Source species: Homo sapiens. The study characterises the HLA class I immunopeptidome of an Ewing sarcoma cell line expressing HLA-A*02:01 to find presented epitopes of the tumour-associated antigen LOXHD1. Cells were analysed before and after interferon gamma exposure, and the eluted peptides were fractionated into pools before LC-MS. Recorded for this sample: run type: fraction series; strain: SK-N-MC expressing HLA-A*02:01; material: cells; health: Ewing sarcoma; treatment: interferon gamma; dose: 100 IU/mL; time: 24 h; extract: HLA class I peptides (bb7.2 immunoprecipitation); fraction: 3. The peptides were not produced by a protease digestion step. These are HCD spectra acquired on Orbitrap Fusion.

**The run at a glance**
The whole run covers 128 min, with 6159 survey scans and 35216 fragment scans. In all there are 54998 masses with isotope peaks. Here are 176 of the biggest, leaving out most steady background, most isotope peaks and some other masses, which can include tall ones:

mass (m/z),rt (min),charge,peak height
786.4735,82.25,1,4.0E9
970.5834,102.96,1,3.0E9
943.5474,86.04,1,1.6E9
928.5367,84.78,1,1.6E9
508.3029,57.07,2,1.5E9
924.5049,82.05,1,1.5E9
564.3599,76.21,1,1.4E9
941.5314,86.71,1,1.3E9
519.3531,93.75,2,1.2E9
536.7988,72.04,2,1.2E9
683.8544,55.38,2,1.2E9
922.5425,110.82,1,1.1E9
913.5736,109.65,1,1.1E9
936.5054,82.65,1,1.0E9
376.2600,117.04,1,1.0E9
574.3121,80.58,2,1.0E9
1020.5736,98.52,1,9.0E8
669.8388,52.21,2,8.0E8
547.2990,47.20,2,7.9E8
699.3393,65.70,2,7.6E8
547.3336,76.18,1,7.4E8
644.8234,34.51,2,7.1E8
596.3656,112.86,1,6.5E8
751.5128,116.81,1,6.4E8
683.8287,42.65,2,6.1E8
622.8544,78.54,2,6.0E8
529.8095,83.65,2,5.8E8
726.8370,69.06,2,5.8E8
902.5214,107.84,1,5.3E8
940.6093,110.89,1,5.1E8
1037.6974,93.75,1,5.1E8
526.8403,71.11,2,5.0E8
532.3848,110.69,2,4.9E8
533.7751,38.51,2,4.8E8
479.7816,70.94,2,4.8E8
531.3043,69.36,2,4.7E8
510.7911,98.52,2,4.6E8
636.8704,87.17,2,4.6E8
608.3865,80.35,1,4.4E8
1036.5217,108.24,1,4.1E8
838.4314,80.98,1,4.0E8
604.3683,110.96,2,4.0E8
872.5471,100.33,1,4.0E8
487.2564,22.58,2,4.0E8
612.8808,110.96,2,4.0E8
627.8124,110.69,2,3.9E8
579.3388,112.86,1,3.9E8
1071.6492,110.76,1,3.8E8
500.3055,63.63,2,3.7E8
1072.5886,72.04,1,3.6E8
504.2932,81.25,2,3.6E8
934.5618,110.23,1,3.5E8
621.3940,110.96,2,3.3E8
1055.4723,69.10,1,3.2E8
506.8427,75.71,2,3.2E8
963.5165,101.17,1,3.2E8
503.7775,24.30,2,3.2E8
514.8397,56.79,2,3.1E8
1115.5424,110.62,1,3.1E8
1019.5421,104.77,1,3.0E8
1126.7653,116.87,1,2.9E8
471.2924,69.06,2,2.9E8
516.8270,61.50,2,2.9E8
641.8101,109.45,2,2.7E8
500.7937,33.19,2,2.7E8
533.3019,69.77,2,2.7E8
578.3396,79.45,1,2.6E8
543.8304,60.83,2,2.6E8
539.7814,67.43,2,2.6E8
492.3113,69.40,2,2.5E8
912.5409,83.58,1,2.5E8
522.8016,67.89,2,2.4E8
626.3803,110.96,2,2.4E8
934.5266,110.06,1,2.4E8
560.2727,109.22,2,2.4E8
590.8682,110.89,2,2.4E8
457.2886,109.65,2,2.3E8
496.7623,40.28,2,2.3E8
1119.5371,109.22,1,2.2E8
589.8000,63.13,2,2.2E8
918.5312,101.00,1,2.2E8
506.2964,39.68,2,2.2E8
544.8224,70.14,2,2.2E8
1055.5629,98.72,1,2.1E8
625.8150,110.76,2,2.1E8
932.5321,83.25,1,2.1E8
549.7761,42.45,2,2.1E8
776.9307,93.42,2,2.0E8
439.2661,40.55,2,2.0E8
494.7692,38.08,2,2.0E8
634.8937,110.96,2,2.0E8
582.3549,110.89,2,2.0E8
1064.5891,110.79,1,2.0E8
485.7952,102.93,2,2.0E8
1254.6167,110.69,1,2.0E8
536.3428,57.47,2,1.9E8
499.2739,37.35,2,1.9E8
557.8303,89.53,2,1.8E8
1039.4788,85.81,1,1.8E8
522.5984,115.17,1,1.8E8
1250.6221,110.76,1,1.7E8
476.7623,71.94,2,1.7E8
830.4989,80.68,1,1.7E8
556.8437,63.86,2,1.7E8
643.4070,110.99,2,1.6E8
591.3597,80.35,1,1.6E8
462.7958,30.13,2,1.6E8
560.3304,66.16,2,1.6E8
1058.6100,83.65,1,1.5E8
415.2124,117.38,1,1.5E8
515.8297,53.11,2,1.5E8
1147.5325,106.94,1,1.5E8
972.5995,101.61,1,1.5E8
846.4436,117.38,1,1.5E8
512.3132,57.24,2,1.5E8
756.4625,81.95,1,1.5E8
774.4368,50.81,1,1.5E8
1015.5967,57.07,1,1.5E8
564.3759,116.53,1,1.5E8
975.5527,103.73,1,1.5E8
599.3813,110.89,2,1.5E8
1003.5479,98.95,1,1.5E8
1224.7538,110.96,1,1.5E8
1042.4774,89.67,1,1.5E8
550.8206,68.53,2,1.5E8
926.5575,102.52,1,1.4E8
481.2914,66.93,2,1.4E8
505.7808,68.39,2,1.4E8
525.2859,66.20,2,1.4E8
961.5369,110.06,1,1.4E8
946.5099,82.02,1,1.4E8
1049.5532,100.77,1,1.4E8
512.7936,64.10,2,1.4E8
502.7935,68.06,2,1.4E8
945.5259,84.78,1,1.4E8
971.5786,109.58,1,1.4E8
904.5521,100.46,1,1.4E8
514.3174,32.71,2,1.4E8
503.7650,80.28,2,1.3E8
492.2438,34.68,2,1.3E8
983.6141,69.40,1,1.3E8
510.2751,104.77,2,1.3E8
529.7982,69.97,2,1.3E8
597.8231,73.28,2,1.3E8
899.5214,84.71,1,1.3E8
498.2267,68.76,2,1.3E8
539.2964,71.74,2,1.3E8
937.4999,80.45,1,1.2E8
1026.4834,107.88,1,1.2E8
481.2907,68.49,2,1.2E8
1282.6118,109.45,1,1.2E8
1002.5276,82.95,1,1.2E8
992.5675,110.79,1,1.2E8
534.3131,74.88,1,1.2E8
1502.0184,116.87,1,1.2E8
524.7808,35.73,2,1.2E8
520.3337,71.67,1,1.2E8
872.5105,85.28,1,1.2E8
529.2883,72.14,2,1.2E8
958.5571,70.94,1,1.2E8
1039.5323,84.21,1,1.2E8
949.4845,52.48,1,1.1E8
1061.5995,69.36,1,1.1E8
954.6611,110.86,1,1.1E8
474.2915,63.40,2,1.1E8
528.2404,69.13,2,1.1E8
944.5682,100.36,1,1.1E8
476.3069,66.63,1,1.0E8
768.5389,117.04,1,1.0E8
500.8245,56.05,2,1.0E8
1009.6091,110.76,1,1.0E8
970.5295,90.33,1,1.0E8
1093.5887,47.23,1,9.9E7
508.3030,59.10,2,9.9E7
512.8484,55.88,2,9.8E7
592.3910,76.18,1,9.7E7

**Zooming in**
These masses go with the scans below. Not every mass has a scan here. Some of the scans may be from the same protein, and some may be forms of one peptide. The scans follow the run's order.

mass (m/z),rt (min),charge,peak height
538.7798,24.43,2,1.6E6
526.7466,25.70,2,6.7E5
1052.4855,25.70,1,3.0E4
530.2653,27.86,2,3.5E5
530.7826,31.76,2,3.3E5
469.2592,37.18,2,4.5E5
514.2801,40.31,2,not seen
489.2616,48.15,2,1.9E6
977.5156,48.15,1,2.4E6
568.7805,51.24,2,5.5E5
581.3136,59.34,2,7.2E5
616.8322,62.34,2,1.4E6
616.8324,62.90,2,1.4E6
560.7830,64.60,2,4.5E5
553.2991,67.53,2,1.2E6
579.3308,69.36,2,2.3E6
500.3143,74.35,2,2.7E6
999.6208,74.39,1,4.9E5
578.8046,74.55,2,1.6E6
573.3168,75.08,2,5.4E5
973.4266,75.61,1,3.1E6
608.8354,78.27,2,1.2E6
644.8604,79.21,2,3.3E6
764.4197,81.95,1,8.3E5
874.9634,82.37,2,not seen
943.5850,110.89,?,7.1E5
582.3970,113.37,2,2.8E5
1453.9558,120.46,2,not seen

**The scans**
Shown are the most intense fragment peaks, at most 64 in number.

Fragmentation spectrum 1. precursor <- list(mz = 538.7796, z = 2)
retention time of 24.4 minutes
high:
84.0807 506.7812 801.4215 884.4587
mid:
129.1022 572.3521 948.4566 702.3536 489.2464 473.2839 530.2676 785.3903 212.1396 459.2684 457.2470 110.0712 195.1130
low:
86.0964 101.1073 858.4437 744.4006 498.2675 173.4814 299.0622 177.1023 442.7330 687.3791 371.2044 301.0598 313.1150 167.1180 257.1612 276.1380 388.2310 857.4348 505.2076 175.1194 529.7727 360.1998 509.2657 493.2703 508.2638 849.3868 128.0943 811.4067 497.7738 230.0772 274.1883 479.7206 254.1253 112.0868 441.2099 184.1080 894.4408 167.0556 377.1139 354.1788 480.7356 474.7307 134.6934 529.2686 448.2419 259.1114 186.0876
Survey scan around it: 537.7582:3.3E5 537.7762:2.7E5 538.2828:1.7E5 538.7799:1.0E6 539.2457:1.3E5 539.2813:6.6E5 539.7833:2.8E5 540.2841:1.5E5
Interpreted peaks: y2 at 274.1883; y3 at 388.2310; y4 at 459.2684; y5 at 572.3521; y6 at 687.3791; y7 at 744.4006; y8 at 801.4215; y9 at 948.4566; y9++ at 474.7307; b2 at 276.1380; b5 at 505.2076; y2-NH3 at 257.1612; y3-NH3 at 371.2044; y9-CH4SO at 884.4587; y9-CH4SO++ at 442.7330; b2-CH4SO at 212.1396; b2-NH3 at 259.1114; b5-CH4SO at 441.2099; a1 at 101.1073; prec-CH4SO++ at 506.7812; prec-H2O++ at 529.7727; prec-NH3++ at 530.2676; internal-GGD at 230.0772; internal-M(ox)GGD at 377.1139; immonium K-NH3 at 84.0807; immonium L/I at 86.0964; immonium R-NH3 at 112.0868
Rank 1: KM(ox)GGDIANRV
P(correct): 99%
Source protein: Proliferation-associated protein 2G4 (PA2G4, Q9UQ80)

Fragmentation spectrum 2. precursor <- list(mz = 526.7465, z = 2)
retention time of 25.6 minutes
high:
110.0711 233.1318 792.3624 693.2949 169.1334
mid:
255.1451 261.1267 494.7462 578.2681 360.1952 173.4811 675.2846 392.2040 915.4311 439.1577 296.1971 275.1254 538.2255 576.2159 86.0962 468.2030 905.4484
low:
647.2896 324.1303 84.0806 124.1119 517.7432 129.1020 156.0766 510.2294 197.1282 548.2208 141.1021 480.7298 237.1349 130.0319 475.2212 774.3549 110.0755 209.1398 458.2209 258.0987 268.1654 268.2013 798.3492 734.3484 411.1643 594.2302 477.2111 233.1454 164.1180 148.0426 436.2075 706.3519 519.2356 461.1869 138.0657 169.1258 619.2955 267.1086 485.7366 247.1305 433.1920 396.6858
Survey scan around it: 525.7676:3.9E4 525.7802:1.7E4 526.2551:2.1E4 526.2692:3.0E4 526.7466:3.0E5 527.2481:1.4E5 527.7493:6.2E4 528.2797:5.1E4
Interpreted peaks: y2 at 255.1451; y3 at 392.2040; y5 at 578.2681; y6 at 693.2949; y7 at 792.3624; y7++ at 396.6858; y8 at 905.4484; b2 at 261.1267; b3 at 360.1952; b4 at 475.2212; b7 at 798.3492; b8++ at 468.2030; y2-H2O at 237.1349; y6-H2O at 675.2846; y7-H2O at 774.3549; b2-CH4SO at 197.1282; b3-CH4SO at 296.1971; b7-CH4SO at 734.3484; a2 at 233.1318; prec-CH4SO++ at 494.7462; prec-H2O++ at 517.7432; internal-HH-CO at 247.1305; internal-EH at 267.1086; internal-HH at 275.1254; internal-GEH at 324.1303; internal-DGEH at 439.1577; internal-GEHH at 461.1869; immonium L/I at 86.0962; immonium H at 110.0711
Rank 1: M(ox)LVDGEHHV
P(correct): 99%
Source protein: Hemicentin-1 (HMCN1, Q96RW7)

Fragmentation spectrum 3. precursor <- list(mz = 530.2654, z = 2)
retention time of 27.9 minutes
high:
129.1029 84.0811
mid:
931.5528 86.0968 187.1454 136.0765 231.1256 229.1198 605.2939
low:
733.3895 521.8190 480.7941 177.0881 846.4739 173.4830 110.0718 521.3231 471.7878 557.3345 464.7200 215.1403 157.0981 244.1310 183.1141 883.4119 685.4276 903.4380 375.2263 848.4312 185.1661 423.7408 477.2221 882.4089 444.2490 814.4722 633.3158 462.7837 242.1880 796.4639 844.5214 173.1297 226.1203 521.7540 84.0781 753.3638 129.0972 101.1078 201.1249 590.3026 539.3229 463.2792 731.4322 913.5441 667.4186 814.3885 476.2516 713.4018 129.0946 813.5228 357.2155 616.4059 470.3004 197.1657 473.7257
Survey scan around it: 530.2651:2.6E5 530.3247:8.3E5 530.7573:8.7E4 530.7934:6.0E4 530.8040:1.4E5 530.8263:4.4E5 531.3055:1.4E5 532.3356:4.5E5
Interpreted peaks: none made
Rank 1: no confident match
Several fragments fit a peptide of similar m/z: KSLDKLKEV/2 at m/z 530.33, with y3 at 375.2263; y5 at 616.4059; b6 at 685.4276; y6 at 731.4322; b7 at 813.5228

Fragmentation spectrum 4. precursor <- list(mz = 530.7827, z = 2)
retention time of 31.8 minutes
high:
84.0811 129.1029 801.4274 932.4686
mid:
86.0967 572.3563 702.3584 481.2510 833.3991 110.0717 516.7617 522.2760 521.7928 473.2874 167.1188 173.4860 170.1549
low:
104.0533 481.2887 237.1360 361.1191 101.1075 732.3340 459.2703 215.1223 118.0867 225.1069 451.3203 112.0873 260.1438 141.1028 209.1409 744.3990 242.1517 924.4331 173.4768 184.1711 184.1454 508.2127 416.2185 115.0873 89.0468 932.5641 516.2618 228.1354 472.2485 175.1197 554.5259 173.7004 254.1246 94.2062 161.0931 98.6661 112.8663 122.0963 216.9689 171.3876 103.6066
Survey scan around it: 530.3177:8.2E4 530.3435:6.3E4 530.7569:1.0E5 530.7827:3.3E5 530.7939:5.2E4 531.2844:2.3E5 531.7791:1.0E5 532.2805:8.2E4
Relative to scan 1, this peptide measures about 15.99 Da lighter. The peaks in common include that scan's y4, y5, y7 and y8. Shifted by that mass: scan 1's b2 to 260.1438, y9 to 932.4686.
Interpreted peaks: y1 at 118.0867; y4 at 459.2703; y5 at 572.3563; y7 at 744.3990; y8 at 801.4274; y9 at 932.4686; b2 at 260.1438; b9++ at 472.2485; a1 at 101.1075; prec-NH3++ at 522.2760; internal-MGGD at 361.1191; immonium K-NH3 at 84.0811; immonium L/I at 86.0967; immonium M at 104.0533; immonium R-NH3 at 112.0873
Rank 1: KMGGDIANRV
P(correct): 99%
Source protein: Proliferation-associated protein 2G4 (PA2G4, Q9UQ80)

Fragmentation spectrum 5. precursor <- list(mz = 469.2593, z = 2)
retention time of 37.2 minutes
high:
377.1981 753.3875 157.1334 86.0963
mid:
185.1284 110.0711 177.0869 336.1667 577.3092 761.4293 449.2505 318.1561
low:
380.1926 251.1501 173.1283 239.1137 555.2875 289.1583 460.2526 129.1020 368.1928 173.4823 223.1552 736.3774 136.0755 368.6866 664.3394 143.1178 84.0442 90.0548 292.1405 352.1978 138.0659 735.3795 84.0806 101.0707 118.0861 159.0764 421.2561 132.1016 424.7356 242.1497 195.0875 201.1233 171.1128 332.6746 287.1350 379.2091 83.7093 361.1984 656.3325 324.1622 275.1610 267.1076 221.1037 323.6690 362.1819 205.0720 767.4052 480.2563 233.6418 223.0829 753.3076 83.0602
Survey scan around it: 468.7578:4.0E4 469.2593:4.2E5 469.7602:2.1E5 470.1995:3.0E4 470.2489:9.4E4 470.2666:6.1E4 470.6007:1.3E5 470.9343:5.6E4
Interpreted peaks: y1 at 90.0548; y2 at 177.0869; y5 at 555.2875; y6 at 656.3325; y7 at 753.3875; y7++ at 377.1981; b2 at 185.1284; b7 at 761.4293; b8++ at 424.7356; y2-H2O at 159.0764; y3-H2O at 287.1350; y7-H2O at 735.3795; y7-H2O++ at 368.1928; y7-NH3++ at 368.6866; a2 at 157.1334; prec-H2O++ at 460.2526; internal-TH-H2O at 221.1037; internal-HL-CO at 223.1552; internal-TH at 239.1137; internal-LQ at 242.1497; internal-HL at 251.1501; internal-PTH-H2O at 318.1561; internal-PTH at 336.1667; internal-THL at 352.1978; internal-HLQ at 379.2091; internal-LPTH at 449.2505; internal-THLQ at 480.2563; internal-PTHLQ at 577.3092; internal-PTHLQS at 664.3394; immonium Q-NH3 at 84.0442; immonium L/I at 86.0963; immonium Q at 101.0707; immonium H at 110.0711
Rank 1: ALPTHLQSA
P(correct): 99%
Source protein: Nuclear receptor coactivator 6 (NCOA6, Q14686)

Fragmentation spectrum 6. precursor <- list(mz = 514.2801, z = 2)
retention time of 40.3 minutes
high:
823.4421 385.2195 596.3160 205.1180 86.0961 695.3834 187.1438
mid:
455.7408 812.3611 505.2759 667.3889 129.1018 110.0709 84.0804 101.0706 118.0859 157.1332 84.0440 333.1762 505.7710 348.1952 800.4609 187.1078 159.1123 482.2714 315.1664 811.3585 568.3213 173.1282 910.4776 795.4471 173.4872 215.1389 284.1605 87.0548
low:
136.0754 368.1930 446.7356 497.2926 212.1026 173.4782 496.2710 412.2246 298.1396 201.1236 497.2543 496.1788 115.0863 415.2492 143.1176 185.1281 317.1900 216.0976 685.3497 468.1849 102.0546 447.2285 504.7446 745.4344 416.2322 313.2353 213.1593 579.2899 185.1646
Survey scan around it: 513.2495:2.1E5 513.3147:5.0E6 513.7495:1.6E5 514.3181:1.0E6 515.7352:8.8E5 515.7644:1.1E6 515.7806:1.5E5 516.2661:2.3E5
Interpreted peaks: y1 at 118.0859; y2 at 205.1180; y3 at 333.1762; b6 at 695.3834; b6++ at 348.1952; b7 at 823.4421; b7++ at 412.2246; b8 at 910.4776; b8++ at 455.7408; y2-H2O at 187.1078; y3-H2O at 315.1664; b8-H2O++ at 446.7356; a6 at 667.3889; a7 at 795.4471; prec-H2O++ at 505.2759; prec-NH3++ at 505.7710; internal-NP at 212.1026; internal-QS at 216.0976; immonium Q-NH3 at 84.0440; immonium K-NH3 at 84.0804; immonium L/I at 86.0961; immonium N at 87.0548; immonium Q at 101.0706
Rank 1: KLQNPNQSV
P(correct): 75%
Source protein: 5,6-dihydroxyindole-2-carboxylic acid oxidase (TYRP1, P17643), if the peptide is right

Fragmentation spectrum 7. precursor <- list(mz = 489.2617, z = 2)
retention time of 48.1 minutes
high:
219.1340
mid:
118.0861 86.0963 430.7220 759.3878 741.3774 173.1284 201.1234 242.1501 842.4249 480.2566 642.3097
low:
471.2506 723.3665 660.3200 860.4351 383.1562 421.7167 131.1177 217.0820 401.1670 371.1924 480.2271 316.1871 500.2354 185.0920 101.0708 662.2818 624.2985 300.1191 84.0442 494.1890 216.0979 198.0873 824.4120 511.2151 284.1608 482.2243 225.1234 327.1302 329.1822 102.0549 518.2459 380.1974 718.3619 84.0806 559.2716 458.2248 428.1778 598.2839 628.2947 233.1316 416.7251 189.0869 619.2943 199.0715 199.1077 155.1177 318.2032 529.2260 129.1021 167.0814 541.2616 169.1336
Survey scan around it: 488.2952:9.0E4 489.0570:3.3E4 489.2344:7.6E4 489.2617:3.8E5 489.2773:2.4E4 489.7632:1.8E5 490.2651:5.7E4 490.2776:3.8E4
Interpreted peaks: y1 at 118.0861; y2 at 219.1340; y3 at 318.2032; b2 at 242.1501; b3 at 329.1822; b4 at 458.2248; b5 at 559.2716; b6 at 660.3200; b7 at 759.3878; b8 at 860.4351; y2-H2O at 201.1234; y7-H2O at 718.3619; b2-NH3 at 225.1234; b5-H2O at 541.2616; b6-H2O at 642.3097; b7-H2O at 741.3774; b8-H2O at 842.4249; prec-H2O++ at 480.2566; internal-SE-CO at 189.0869; internal-QS-H2O at 198.0873; internal-SE-H2O at 199.0715; internal-QS at 216.0979; internal-SE at 217.0820; immonium E-H2O at 84.0442; immonium L/I at 86.0963; immonium Q at 101.0708; immonium E at 102.0549
Rank 1: IQSETTVTV
P(correct): 99%
Source protein: Hemicentin-1 (HMCN1, Q96RW7)

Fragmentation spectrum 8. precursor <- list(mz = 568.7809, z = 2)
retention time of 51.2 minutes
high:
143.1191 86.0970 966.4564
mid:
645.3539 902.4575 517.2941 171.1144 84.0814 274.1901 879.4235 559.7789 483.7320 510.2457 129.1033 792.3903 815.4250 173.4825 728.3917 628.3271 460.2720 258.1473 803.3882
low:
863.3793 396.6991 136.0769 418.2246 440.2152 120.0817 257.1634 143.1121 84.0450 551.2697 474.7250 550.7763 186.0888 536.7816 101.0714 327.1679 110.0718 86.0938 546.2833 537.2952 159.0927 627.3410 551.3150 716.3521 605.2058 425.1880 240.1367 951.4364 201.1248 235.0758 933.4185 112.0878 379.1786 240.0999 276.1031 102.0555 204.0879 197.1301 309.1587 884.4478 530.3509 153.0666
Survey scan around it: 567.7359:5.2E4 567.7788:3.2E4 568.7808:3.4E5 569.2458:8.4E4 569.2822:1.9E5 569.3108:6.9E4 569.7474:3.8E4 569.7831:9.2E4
Interpreted peaks: y2 at 274.1901; y3 at 460.2720; y4 at 517.2941; y5 at 645.3539; y6 at 792.3903; y6++ at 396.6991; y7 at 879.4235; y7++ at 440.2152; y8 at 966.4564; y8++ at 483.7320; b2 at 171.1144; b3 at 258.1473; b8 at 863.3793; b9++ at 510.2457; y2-NH3 at 257.1634; y5-NH3 at 628.3271; y6-CH4SO at 728.3917; y7-CH4SO at 815.4250; y8-CH4SO at 902.4575; y8-H2O++ at 474.7250; b3-H2O at 240.1367; b4-H2O at 327.1679; a2 at 143.1191; prec-H2O++ at 559.7789; internal-QG at 186.0888; internal-LS at 201.1248; internal-SM(ox) at 235.0758; internal-M(ox)Q at 276.1031; immonium Q-NH3 at 84.0450; immonium L/I at 86.0970; immonium Q at 101.0714; immonium R-NH3 at 112.0878; immonium W at 159.0927
Rank 1: GLSSM(ox)QGWRV
P(correct): 99%
Source protein: Protein phosphatase 1A (PPM1A, P35813) (or a close relative)

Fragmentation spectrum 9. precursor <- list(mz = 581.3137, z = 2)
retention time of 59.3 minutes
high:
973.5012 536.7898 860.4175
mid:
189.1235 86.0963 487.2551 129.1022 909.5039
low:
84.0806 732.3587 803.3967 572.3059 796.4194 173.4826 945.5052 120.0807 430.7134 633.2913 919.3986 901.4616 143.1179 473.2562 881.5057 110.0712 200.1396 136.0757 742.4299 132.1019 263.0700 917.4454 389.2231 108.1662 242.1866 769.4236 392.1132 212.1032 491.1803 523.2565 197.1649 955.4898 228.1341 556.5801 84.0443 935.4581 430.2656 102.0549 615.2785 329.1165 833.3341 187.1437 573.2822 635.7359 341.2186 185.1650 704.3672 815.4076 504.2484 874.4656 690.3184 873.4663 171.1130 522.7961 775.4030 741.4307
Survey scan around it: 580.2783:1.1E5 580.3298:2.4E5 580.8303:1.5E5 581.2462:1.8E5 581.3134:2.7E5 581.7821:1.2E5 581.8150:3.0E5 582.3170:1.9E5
Interpreted peaks: y2 at 189.1235; y5 at 430.2656; b2 at 242.1866; b3 at 389.2231; b4 at 504.2484; b5 at 633.2913; b6 at 732.3587; b7 at 803.3967; b8 at 860.4175; b8++ at 430.7134; b9 at 973.5012; b9++ at 487.2551; b10++ at 536.7898; y2-H2O at 171.1130; y4-H2O at 341.2186; b5-H2O at 615.2785; b8-CH4SO at 796.4194; b9-CH4SO at 909.5039; b9-H2O at 955.4898; a6 at 704.3672; a7 at 775.4030; a9 at 945.5052; prec-H2O++ at 572.3059; internal-VAG at 228.1341; internal-M(ox)D at 263.0700; internal-M(ox)DE at 392.1132; internal-M(ox)DEV at 491.1803; immonium E-H2O at 84.0443; immonium K-NH3 at 84.0806; immonium L/I at 86.0963; immonium E at 102.0549
Rank 1: KLM(ox)DEVAGIVA
P(correct): 99%
Source protein: Cytosolic acyl coenzyme A thioester hydrolase (ACOT7, O00154)

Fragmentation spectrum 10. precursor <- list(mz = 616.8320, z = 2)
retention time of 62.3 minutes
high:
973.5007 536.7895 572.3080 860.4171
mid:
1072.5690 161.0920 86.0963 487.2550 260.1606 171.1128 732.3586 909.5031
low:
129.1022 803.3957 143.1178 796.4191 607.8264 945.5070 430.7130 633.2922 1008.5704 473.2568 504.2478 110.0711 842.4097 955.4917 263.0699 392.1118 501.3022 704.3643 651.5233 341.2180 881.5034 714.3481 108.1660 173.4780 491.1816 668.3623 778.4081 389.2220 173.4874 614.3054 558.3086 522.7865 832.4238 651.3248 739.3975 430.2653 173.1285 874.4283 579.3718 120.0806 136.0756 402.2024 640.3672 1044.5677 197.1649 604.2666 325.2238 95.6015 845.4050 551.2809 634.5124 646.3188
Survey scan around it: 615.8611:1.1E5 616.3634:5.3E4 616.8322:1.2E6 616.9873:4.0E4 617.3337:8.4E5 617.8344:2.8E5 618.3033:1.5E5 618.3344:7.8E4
Relative to scan 9, this peptide measures about 71.04 Da heavier. The peaks in common include scan 9's b5, b6, b7, b8, b8++, b9, b9++ and b10++. Shifted by that mass: that scan's y2 to 260.1606 (y3 here), y5 to 501.3022 (y6 here).
Interpreted peaks: y2 at 161.0920; y3 at 260.1606; y5 at 430.2653; y6 at 501.3022; b3 at 389.2220; b4 at 504.2478; b5 at 633.2922; b6 at 732.3586; b7 at 803.3957; b7++ at 402.2024; b8 at 860.4171; b8++ at 430.7130; b9 at 973.5007; b9++ at 487.2550; b10 at 1072.5690; b10++ at 536.7895; b11++ at 572.3080; b3-CH4SO at 325.2238; b6-CH4SO at 668.3623; b6-H2O at 714.3481; b7-CH4SO at 739.3975; b8-CH4SO at 796.4191; b8-H2O at 842.4097; b9-CH4SO at 909.5031; b9-H2O at 955.4917; b10-CH4SO at 1008.5704; a6 at 704.3643; a8 at 832.4238; a9 at 945.5070; prec-H2O++ at 607.8264; internal-VA-CO at 143.1178; internal-VA at 171.1128; internal-M(ox)D at 263.0699; internal-VAGI at 341.2180; internal-M(ox)DE at 392.1118; internal-M(ox)DEV at 491.1816; immonium L/I at 86.0963
Rank 1: KLM(ox)DEVAGIVAA
P(correct): 99%
Source protein: Cytosolic acyl coenzyme A thioester hydrolase (ACOT7, O00154)

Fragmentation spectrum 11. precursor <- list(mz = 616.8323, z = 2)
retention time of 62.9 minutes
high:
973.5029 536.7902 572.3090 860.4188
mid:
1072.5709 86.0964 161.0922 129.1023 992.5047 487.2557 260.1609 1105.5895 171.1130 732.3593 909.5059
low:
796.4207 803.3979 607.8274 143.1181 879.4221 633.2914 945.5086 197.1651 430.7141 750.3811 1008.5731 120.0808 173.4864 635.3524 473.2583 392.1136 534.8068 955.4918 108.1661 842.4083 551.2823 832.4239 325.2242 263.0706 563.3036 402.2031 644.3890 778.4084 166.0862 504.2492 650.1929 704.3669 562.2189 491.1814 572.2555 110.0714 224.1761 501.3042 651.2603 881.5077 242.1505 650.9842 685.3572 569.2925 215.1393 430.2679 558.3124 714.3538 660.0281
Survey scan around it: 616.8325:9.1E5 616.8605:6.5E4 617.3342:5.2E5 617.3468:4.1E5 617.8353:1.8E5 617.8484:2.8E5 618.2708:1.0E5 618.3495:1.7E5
Same precursor as scan 10. Shared peaks include scan 10's b9++, b10, b10++, b11++, y2, y3, y5 and y6.
Interpreted peaks: y2 at 161.0922; y3 at 260.1609; y5 at 430.2679; y6 at 501.3042; b4 at 504.2492; b5 at 633.2914; b6 at 732.3593; b7 at 803.3979; b7++ at 402.2031; b8 at 860.4188; b8++ at 430.7141; b9 at 973.5029; b9++ at 487.2557; b10 at 1072.5709; b10++ at 536.7902; b11++ at 572.3090; y3-H2O at 242.1505; b2-H2O at 224.1761; b3-CH4SO at 325.2242; b5-CH4SO at 569.2925; b6-H2O at 714.3538; b8-CH4SO at 796.4207; b8-H2O at 842.4083; b9-CH4SO at 909.5059; b9-H2O at 955.4918; b10-CH4SO at 1008.5731; b11-H2O++ at 563.3036; a6 at 704.3669; a8 at 832.4239; a9 at 945.5086; prec-H2O++ at 607.8274; internal-VA-CO at 143.1181; internal-VA at 171.1130; internal-M(ox)D at 263.0706; internal-M(ox)DE at 392.1136; internal-M(ox)DEV at 491.1814; immonium L/I at 86.0964
Rank 1: KLM(ox)DEVAGIVAA
P(correct): 99%
Source protein: Cytosolic acyl coenzyme A thioester hydrolase (ACOT7, O00154)
Likely also present: KLLEDRLAEF/2 at m/z 617.35, with y1 at 166.0862; y5 at 635.3524; y6 at 750.3811; y7 at 879.4221; y8 at 992.5047; y9 at 1105.5895

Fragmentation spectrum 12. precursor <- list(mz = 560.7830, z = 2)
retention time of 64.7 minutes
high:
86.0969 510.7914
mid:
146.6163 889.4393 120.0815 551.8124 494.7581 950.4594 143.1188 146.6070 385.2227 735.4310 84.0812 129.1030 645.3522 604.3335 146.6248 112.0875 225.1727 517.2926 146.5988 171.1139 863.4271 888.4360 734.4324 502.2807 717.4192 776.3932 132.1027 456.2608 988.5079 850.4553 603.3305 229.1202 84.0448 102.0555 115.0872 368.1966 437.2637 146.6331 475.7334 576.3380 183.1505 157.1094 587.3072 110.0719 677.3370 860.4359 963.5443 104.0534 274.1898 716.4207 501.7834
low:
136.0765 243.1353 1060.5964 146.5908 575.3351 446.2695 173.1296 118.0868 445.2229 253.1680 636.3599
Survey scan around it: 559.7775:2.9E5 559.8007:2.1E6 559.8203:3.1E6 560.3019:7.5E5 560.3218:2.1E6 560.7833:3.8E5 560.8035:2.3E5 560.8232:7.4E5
Against scan 8, the neutral mass is about 16.00 Da lighter. Shared peaks include that scan's b2, y2, y4 and y5. Shifted by that mass, divided by the ion's charge: that scan's y6 to 776.3932, y7 to 863.4271, y8 to 950.4594, y8++ to 475.7334.
Interpreted peaks: y1 at 118.0868; y2 at 274.1898; y4 at 517.2926; y5 at 645.3522; y6 at 776.3932; y7 at 863.4271; y8 at 950.4594; y8++ at 475.7334; b2 at 171.1139; a2 at 143.1188; immonium Q-NH3 at 84.0448; immonium L/I at 86.0969; immonium M at 104.0534; immonium R-NH3 at 112.0875
Rank 1: GLSSMQGWRV
P(correct): 99%
Source protein: Protein phosphatase 1A (PPM1A, P35813) (or a close relative)

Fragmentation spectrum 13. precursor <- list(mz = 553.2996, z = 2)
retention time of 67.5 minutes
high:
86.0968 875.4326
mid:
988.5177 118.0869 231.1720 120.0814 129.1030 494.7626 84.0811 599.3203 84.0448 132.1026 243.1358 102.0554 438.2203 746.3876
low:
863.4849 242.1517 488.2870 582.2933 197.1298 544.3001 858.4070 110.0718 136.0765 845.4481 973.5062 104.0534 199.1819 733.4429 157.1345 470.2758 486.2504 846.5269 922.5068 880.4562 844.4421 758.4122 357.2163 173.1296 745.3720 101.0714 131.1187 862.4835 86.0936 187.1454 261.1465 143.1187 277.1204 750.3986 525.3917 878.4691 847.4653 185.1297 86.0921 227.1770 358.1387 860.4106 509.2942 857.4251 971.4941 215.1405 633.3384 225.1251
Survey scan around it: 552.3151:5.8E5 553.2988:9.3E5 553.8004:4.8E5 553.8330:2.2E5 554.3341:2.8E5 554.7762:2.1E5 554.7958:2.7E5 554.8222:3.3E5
Interpreted peaks: y1 at 118.0869; y2 at 231.1720; b3 at 357.2163; b5 at 599.3203; b6 at 746.3876; b7 at 875.4326; b7++ at 438.2203; b8 at 988.5177; b8++ at 494.7626; b5-NH3 at 582.2933; b7-H2O at 857.4251; b7-NH3 at 858.4070; b8-NH3 at 971.4941; b8-NH3++ at 486.2504; prec-H2O++ at 544.3001; internal-EL-CO at 215.1405; internal-EL-H2O at 225.1251; internal-EL at 243.1358; internal-FE at 277.1204; internal-DNQ at 358.1387; immonium E-H2O at 84.0448; immonium K-NH3 at 84.0811; immonium L/I at 86.0968; immonium Q at 101.0714; immonium E at 102.0554; immonium F at 120.0814
Rank 1: KLDNQFELV
P(correct): 99%
Source protein: Signal recognition particle receptor subunit alpha (SRPRA, P08240)

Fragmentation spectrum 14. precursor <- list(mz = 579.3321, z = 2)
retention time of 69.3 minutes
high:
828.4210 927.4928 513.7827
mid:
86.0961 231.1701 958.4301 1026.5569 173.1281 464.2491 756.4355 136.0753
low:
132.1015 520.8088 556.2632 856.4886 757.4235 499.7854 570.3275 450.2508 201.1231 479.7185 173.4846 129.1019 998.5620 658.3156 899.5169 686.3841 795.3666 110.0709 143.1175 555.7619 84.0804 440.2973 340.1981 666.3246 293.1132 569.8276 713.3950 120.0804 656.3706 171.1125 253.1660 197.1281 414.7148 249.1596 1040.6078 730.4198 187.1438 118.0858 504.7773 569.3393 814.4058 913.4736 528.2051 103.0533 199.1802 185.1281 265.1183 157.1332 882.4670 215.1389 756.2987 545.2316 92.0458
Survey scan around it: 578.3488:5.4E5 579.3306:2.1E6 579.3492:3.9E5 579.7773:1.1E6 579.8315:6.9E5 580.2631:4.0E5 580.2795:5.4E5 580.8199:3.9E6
Interpreted peaks: y1 at 132.1015; y2 at 231.1701; b2 at 171.1125; b4 at 440.2973; b5 at 569.3393; b6 at 656.3706; b7 at 713.3950; b8 at 828.4210; b8++ at 414.7148; b9 at 927.4928; b9++ at 464.2491; b10 at 1026.5569; b10++ at 513.7827; b10-H2O++ at 504.7773; a2 at 143.1175; a10 at 998.5620; prec-H2O++ at 570.3275; immonium L/I at 86.0961
Rank 1: GLLRESGDVVL
P(correct): 99%
Source protein: Serine/threonine-protein kinase 11-interacting protein (STK11IP, Q8N1F8)
Likely also present: SIYEYYHAL/2 at m/z 579.78, with b2 at 201.1231; y3 at 340.1981; y5 at 666.3246; y6 at 795.3666; y7 at 958.4301

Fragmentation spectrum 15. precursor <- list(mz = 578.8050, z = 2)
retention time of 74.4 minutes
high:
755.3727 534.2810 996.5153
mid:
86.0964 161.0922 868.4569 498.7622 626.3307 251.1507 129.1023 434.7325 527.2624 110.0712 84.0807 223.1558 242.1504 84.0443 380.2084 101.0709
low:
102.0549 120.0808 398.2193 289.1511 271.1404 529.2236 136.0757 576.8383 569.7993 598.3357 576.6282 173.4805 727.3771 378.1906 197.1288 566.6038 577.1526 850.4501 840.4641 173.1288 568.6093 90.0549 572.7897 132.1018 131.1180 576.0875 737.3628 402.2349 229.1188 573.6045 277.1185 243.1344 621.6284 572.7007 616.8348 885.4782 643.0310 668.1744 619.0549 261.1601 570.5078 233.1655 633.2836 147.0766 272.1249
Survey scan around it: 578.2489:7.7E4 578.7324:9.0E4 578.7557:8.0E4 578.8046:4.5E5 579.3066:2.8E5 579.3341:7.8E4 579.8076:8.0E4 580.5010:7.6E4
Interpreted peaks: y1 at 90.0549; y2 at 161.0922; y3 at 289.1511; y4 at 402.2349; b2 at 251.1507; b3 at 398.2193; b4 at 527.2624; b5 at 626.3307; b6 at 755.3727; b6++ at 378.1906; b7 at 868.4569; b7++ at 434.7325; b8 at 996.5153; b8++ at 498.7622; b9++ at 534.2810; y3-H2O at 271.1404; y3-NH3 at 272.1249; b3-H2O at 380.2084; b6-H2O at 737.3628; b7-H2O at 850.4501; a2 at 223.1558; a5 at 598.3357; a6 at 727.3771; a7 at 840.4641; prec-H2O++ at 569.7993; internal-EV at 229.1188; internal-LF-CO at 233.1655; internal-LQ at 242.1504; internal-EL at 243.1344; internal-LF at 261.1601; internal-FE at 277.1185; immonium E-H2O at 84.0443; immonium L/I at 86.0964; immonium Q at 101.0709; immonium E at 102.0549; immonium H at 110.0712; immonium F at 120.0808
Rank 1: HLFEVELQAA
P(correct): 99%
Source protein: Serine/threonine-protein kinase 11-interacting protein (STK11IP, Q8N1F8)

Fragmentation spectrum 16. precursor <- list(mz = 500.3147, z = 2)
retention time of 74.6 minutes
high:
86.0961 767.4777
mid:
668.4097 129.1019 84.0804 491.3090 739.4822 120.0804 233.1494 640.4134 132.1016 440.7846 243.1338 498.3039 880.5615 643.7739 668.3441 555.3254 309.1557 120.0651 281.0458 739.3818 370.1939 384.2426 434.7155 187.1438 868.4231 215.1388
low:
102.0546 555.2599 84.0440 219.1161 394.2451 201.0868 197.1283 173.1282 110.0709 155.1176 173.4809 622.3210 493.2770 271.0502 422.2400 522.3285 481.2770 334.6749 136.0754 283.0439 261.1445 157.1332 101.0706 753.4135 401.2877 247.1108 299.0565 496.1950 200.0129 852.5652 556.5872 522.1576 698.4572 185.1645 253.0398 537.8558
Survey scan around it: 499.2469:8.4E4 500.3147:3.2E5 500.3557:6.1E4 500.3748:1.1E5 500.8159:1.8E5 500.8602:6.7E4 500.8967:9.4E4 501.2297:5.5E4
Interpreted peaks: y1 at 120.0651; y2 at 233.1494; b4 at 498.3039; b5 at 555.3254; b6 at 668.4097; b7 at 767.4777; b7++ at 384.2426; b8 at 880.5615; b8++ at 440.7846; y1-H2O at 102.0546; y2-H2O at 215.1388; b4-NH3 at 481.2770; a6 at 640.4134; a7 at 739.4822; a8 at 852.5652; prec-H2O++ at 491.3090; immonium L/I at 86.0961
Rank 1: RLIDGIVLT
P(correct): 90%
Source protein: Signal recognition particle receptor subunit alpha (SRPRA, P08240)

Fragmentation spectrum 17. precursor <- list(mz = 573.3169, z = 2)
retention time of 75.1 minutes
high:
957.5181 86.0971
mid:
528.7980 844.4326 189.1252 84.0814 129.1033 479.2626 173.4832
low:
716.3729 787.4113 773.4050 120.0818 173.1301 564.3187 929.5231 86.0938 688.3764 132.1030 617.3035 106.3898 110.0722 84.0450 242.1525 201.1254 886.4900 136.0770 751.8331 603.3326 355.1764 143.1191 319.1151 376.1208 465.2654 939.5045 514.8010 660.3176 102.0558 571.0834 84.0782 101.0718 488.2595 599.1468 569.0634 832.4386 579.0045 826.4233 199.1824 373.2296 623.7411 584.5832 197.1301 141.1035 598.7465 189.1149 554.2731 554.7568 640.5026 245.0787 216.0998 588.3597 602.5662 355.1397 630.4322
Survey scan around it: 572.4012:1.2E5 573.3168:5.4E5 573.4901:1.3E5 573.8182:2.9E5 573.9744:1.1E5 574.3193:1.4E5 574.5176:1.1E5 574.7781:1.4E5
Compared with scan 9, this peptide measures about 15.99 Da lighter. The peaks in common include that scan's y2. Shifted by that mass: that scan's b3 to 373.2296, b4 to 488.2595, b5 to 617.3035, b6 to 716.3729, b7 to 787.4113.
Interpreted peaks: y2 at 189.1252; y8 at 773.4050; b3 at 373.2296; b4 at 488.2595; b5 at 617.3035; b6 at 716.3729; b7 at 787.4113; b8 at 844.4326; b9 at 957.5181; b9++ at 479.2626; b10++ at 528.7980; b8-H2O at 826.4233; b9-H2O at 939.5045; a6 at 688.3764; a9 at 929.5231; prec-H2O++ at 564.3187; internal-AGI at 242.1525; internal-DE at 245.0787; internal-MDE at 376.1208; immonium E-H2O at 84.0450; immonium K-NH3 at 84.0814; immonium L/I at 86.0971; immonium E at 102.0558
Rank 1: KLMDEVAGIVA
P(correct): 99%
Source protein: Cytosolic acyl coenzyme A thioester hydrolase (ACOT7, O00154)

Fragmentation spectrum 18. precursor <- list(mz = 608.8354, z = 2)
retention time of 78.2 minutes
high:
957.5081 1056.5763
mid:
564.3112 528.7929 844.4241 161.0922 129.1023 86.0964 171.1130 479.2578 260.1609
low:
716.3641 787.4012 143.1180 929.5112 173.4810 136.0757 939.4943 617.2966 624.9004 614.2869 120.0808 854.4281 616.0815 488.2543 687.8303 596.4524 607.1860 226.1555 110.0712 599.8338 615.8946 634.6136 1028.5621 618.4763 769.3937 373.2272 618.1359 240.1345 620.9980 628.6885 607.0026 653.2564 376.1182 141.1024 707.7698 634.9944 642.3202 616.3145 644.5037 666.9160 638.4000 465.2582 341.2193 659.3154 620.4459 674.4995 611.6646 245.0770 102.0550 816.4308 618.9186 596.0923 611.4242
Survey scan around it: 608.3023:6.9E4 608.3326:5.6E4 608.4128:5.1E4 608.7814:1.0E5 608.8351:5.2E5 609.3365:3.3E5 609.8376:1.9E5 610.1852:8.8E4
Against scan 10, the neutral mass is about 15.99 Da lighter. Shared peaks include scan 10's y2 and y3. Shifted by that mass: that scan's b3 to 373.2272, b4 to 488.2543, b5 to 617.2966, b6 to 716.3641, b7 to 787.4012.
Interpreted peaks: y2 at 161.0922; y3 at 260.1609; b3 at 373.2272; b4 at 488.2543; b5 at 617.2966; b6 at 716.3641; b7 at 787.4012; b8 at 844.4241; b9 at 957.5081; b9++ at 479.2578; b10 at 1056.5763; b10++ at 528.7929; b11++ at 564.3112; b7-H2O at 769.3937; b9-H2O at 939.4943; a8 at 816.4308; a9 at 929.5112; prec-H2O++ at 599.8338; internal-VA-CO at 143.1180; internal-VA at 171.1130; internal-DE at 245.0770; internal-VAGI at 341.2193; internal-MDE at 376.1182; immonium L/I at 86.0964; immonium E at 102.0550
Rank 1: KLMDEVAGIVAA
P(correct): 99%
Source protein: Cytosolic acyl coenzyme A thioester hydrolase (ACOT7, O00154)

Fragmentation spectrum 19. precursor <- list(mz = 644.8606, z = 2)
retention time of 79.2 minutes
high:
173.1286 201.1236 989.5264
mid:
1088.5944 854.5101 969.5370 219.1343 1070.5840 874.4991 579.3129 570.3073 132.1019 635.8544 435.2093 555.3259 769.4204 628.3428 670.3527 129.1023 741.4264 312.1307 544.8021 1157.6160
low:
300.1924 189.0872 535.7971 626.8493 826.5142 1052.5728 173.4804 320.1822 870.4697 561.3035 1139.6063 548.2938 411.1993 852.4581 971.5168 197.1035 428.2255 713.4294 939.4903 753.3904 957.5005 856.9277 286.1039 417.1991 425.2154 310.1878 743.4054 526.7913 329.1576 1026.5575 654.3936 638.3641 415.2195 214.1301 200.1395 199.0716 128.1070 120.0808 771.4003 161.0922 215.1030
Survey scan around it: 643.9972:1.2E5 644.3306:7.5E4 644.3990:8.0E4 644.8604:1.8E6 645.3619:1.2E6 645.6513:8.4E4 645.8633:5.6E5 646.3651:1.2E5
Interpreted peaks: y1 at 132.1019; y2 at 219.1343; y3 at 320.1822; y4 at 435.2093; y5 at 548.2938; y8 at 874.4991; y9 at 989.5264; y10 at 1088.5944; y10++ at 544.8021; b2 at 201.1236; b3 at 300.1924; b4 at 415.2195; b6 at 628.3428; b7 at 741.4264; b8 at 854.5101; b9 at 969.5370; b10 at 1070.5840; b10++ at 535.7971; b11 at 1157.6160; b11++ at 579.3129; y4-H2O at 417.1991; y9-H2O at 971.5168; b10-H2O at 1052.5728; b10-H2O++ at 526.7913; b11-H2O at 1139.6063; b11-H2O++ at 570.3073; a2 at 173.1286; a7 at 713.4294; a8 at 826.5142; prec-H2O++ at 635.8544; internal-TS-CO at 161.0922; internal-TS at 189.0872; internal-GR at 214.1301; internal-VD at 215.1030; internal-DGR at 329.1576; internal-VDGR at 428.2255
Rank 1: SLVDGRIIDTSL
P(correct): 99%
Source protein: Peptidyl-prolyl cis-trans isomerase FKBP11 (FKBP11, Q9NYL4)

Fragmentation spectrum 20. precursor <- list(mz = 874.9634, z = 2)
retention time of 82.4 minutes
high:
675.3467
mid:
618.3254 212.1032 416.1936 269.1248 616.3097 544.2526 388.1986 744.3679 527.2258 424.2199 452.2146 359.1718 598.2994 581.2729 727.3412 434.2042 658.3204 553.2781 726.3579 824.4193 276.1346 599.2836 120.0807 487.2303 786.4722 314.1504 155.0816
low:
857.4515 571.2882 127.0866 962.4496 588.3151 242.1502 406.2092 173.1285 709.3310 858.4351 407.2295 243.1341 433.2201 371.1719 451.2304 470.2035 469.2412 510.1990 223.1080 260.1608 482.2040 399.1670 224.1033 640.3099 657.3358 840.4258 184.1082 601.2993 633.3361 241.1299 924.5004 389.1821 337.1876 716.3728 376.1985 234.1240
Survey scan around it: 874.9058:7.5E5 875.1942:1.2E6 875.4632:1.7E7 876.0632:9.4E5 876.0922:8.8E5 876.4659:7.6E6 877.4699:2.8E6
Interpreted peaks: none made
Rank 1: unidentified

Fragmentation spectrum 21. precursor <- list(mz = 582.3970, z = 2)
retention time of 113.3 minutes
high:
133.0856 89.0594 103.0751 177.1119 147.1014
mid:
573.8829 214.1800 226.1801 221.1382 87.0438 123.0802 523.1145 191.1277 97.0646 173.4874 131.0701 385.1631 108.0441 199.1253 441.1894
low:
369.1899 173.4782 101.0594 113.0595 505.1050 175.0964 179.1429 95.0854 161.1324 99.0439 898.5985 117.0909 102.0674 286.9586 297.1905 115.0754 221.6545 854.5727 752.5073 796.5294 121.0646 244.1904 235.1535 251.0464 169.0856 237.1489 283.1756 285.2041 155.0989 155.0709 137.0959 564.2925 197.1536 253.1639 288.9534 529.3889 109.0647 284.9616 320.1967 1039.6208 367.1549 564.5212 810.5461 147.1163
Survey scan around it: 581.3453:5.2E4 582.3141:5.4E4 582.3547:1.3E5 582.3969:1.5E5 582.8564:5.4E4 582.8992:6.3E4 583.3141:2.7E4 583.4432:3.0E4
Interpreted peaks: none made
Rank 1: no peptide assigned

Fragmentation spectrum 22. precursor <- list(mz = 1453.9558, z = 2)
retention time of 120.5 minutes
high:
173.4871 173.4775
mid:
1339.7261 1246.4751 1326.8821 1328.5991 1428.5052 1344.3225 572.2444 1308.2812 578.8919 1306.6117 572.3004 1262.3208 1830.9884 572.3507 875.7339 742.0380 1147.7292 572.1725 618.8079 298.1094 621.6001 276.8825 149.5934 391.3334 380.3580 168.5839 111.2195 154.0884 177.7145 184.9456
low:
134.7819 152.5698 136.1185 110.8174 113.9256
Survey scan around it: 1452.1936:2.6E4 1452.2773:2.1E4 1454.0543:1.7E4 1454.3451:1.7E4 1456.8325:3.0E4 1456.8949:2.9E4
Interpreted peaks: none made
Rank 1: unassigned

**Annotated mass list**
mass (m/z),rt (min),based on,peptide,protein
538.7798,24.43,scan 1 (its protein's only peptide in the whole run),KM(ox)GGDIANRV,PA2G4 (rests on one peptide)
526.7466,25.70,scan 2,M(ox)LVDGEHHV,HMCN1
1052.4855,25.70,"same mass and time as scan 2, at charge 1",M(ox)LVDGEHHV,HMCN1
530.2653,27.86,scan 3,no label,-
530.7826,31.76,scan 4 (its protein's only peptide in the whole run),KMGGDIANRV,PA2G4 (rests on one peptide)
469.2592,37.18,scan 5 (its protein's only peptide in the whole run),ALPTHLQSA,NCOA6 (rests on one peptide)
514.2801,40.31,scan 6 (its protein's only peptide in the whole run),KLQNPNQSV (uncertain),"TYRP1, if the peptide is right (rests on one peptide)"
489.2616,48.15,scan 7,IQSETTVTV,HMCN1
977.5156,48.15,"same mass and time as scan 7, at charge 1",IQSETTVTV,HMCN1
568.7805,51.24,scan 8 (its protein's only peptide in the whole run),GLSSM(ox)QGWRV,PPM1A (or a close relative) (rests on one peptide)
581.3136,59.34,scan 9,KLM(ox)DEVAGIVA,ACOT7
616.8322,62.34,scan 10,KLM(ox)DEVAGIVAA,ACOT7
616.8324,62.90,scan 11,KLM(ox)DEVAGIVAA,ACOT7
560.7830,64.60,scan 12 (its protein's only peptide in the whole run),GLSSMQGWRV,PPM1A (or a close relative) (rests on one peptide)
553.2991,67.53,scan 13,KLDNQFELV,SRPRA
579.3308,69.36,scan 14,GLLRESGDVVL,STK11IP
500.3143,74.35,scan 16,RLIDGIVLT,SRPRA
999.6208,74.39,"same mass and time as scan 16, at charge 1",RLIDGIVLT,SRPRA
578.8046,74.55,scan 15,HLFEVELQAA,STK11IP
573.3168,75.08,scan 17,KLMDEVAGIVA,ACOT7
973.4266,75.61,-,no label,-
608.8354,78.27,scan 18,KLMDEVAGIVAA,ACOT7
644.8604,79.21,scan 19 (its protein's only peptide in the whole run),SLVDGRIIDTSL,FKBP11 (rests on one peptide)
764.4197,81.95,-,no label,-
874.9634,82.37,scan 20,no label,-
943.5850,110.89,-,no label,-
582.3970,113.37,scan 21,no label,-
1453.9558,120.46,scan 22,no label,-

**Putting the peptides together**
- Scans 2 and 7: 2 peptides of Hemicentin-1 (HMCN1, Q96RW7). These scans cover residues 876-884 and 1211-1219 of its 5635 residues.
- Scans 9, 10, 11, 17 and 18: 2 peptides of Cytosolic acyl coenzyme A thioester hydrolase (ACOT7, O00154). These scans cover residues 252-263 of its 380 residues.
- Scans 13 and 16: 2 peptides of Signal recognition particle receptor subunit alpha (SRPRA, P08240). These scans cover residues 57-65 and 580-588 of its 638 residues.
- Scans 14 and 15: 2 peptides of Serine/threonine-protein kinase 11-interacting protein (STK11IP, Q8N1F8). These scans cover residues 15-25 and 565-574 of its 1088 residues.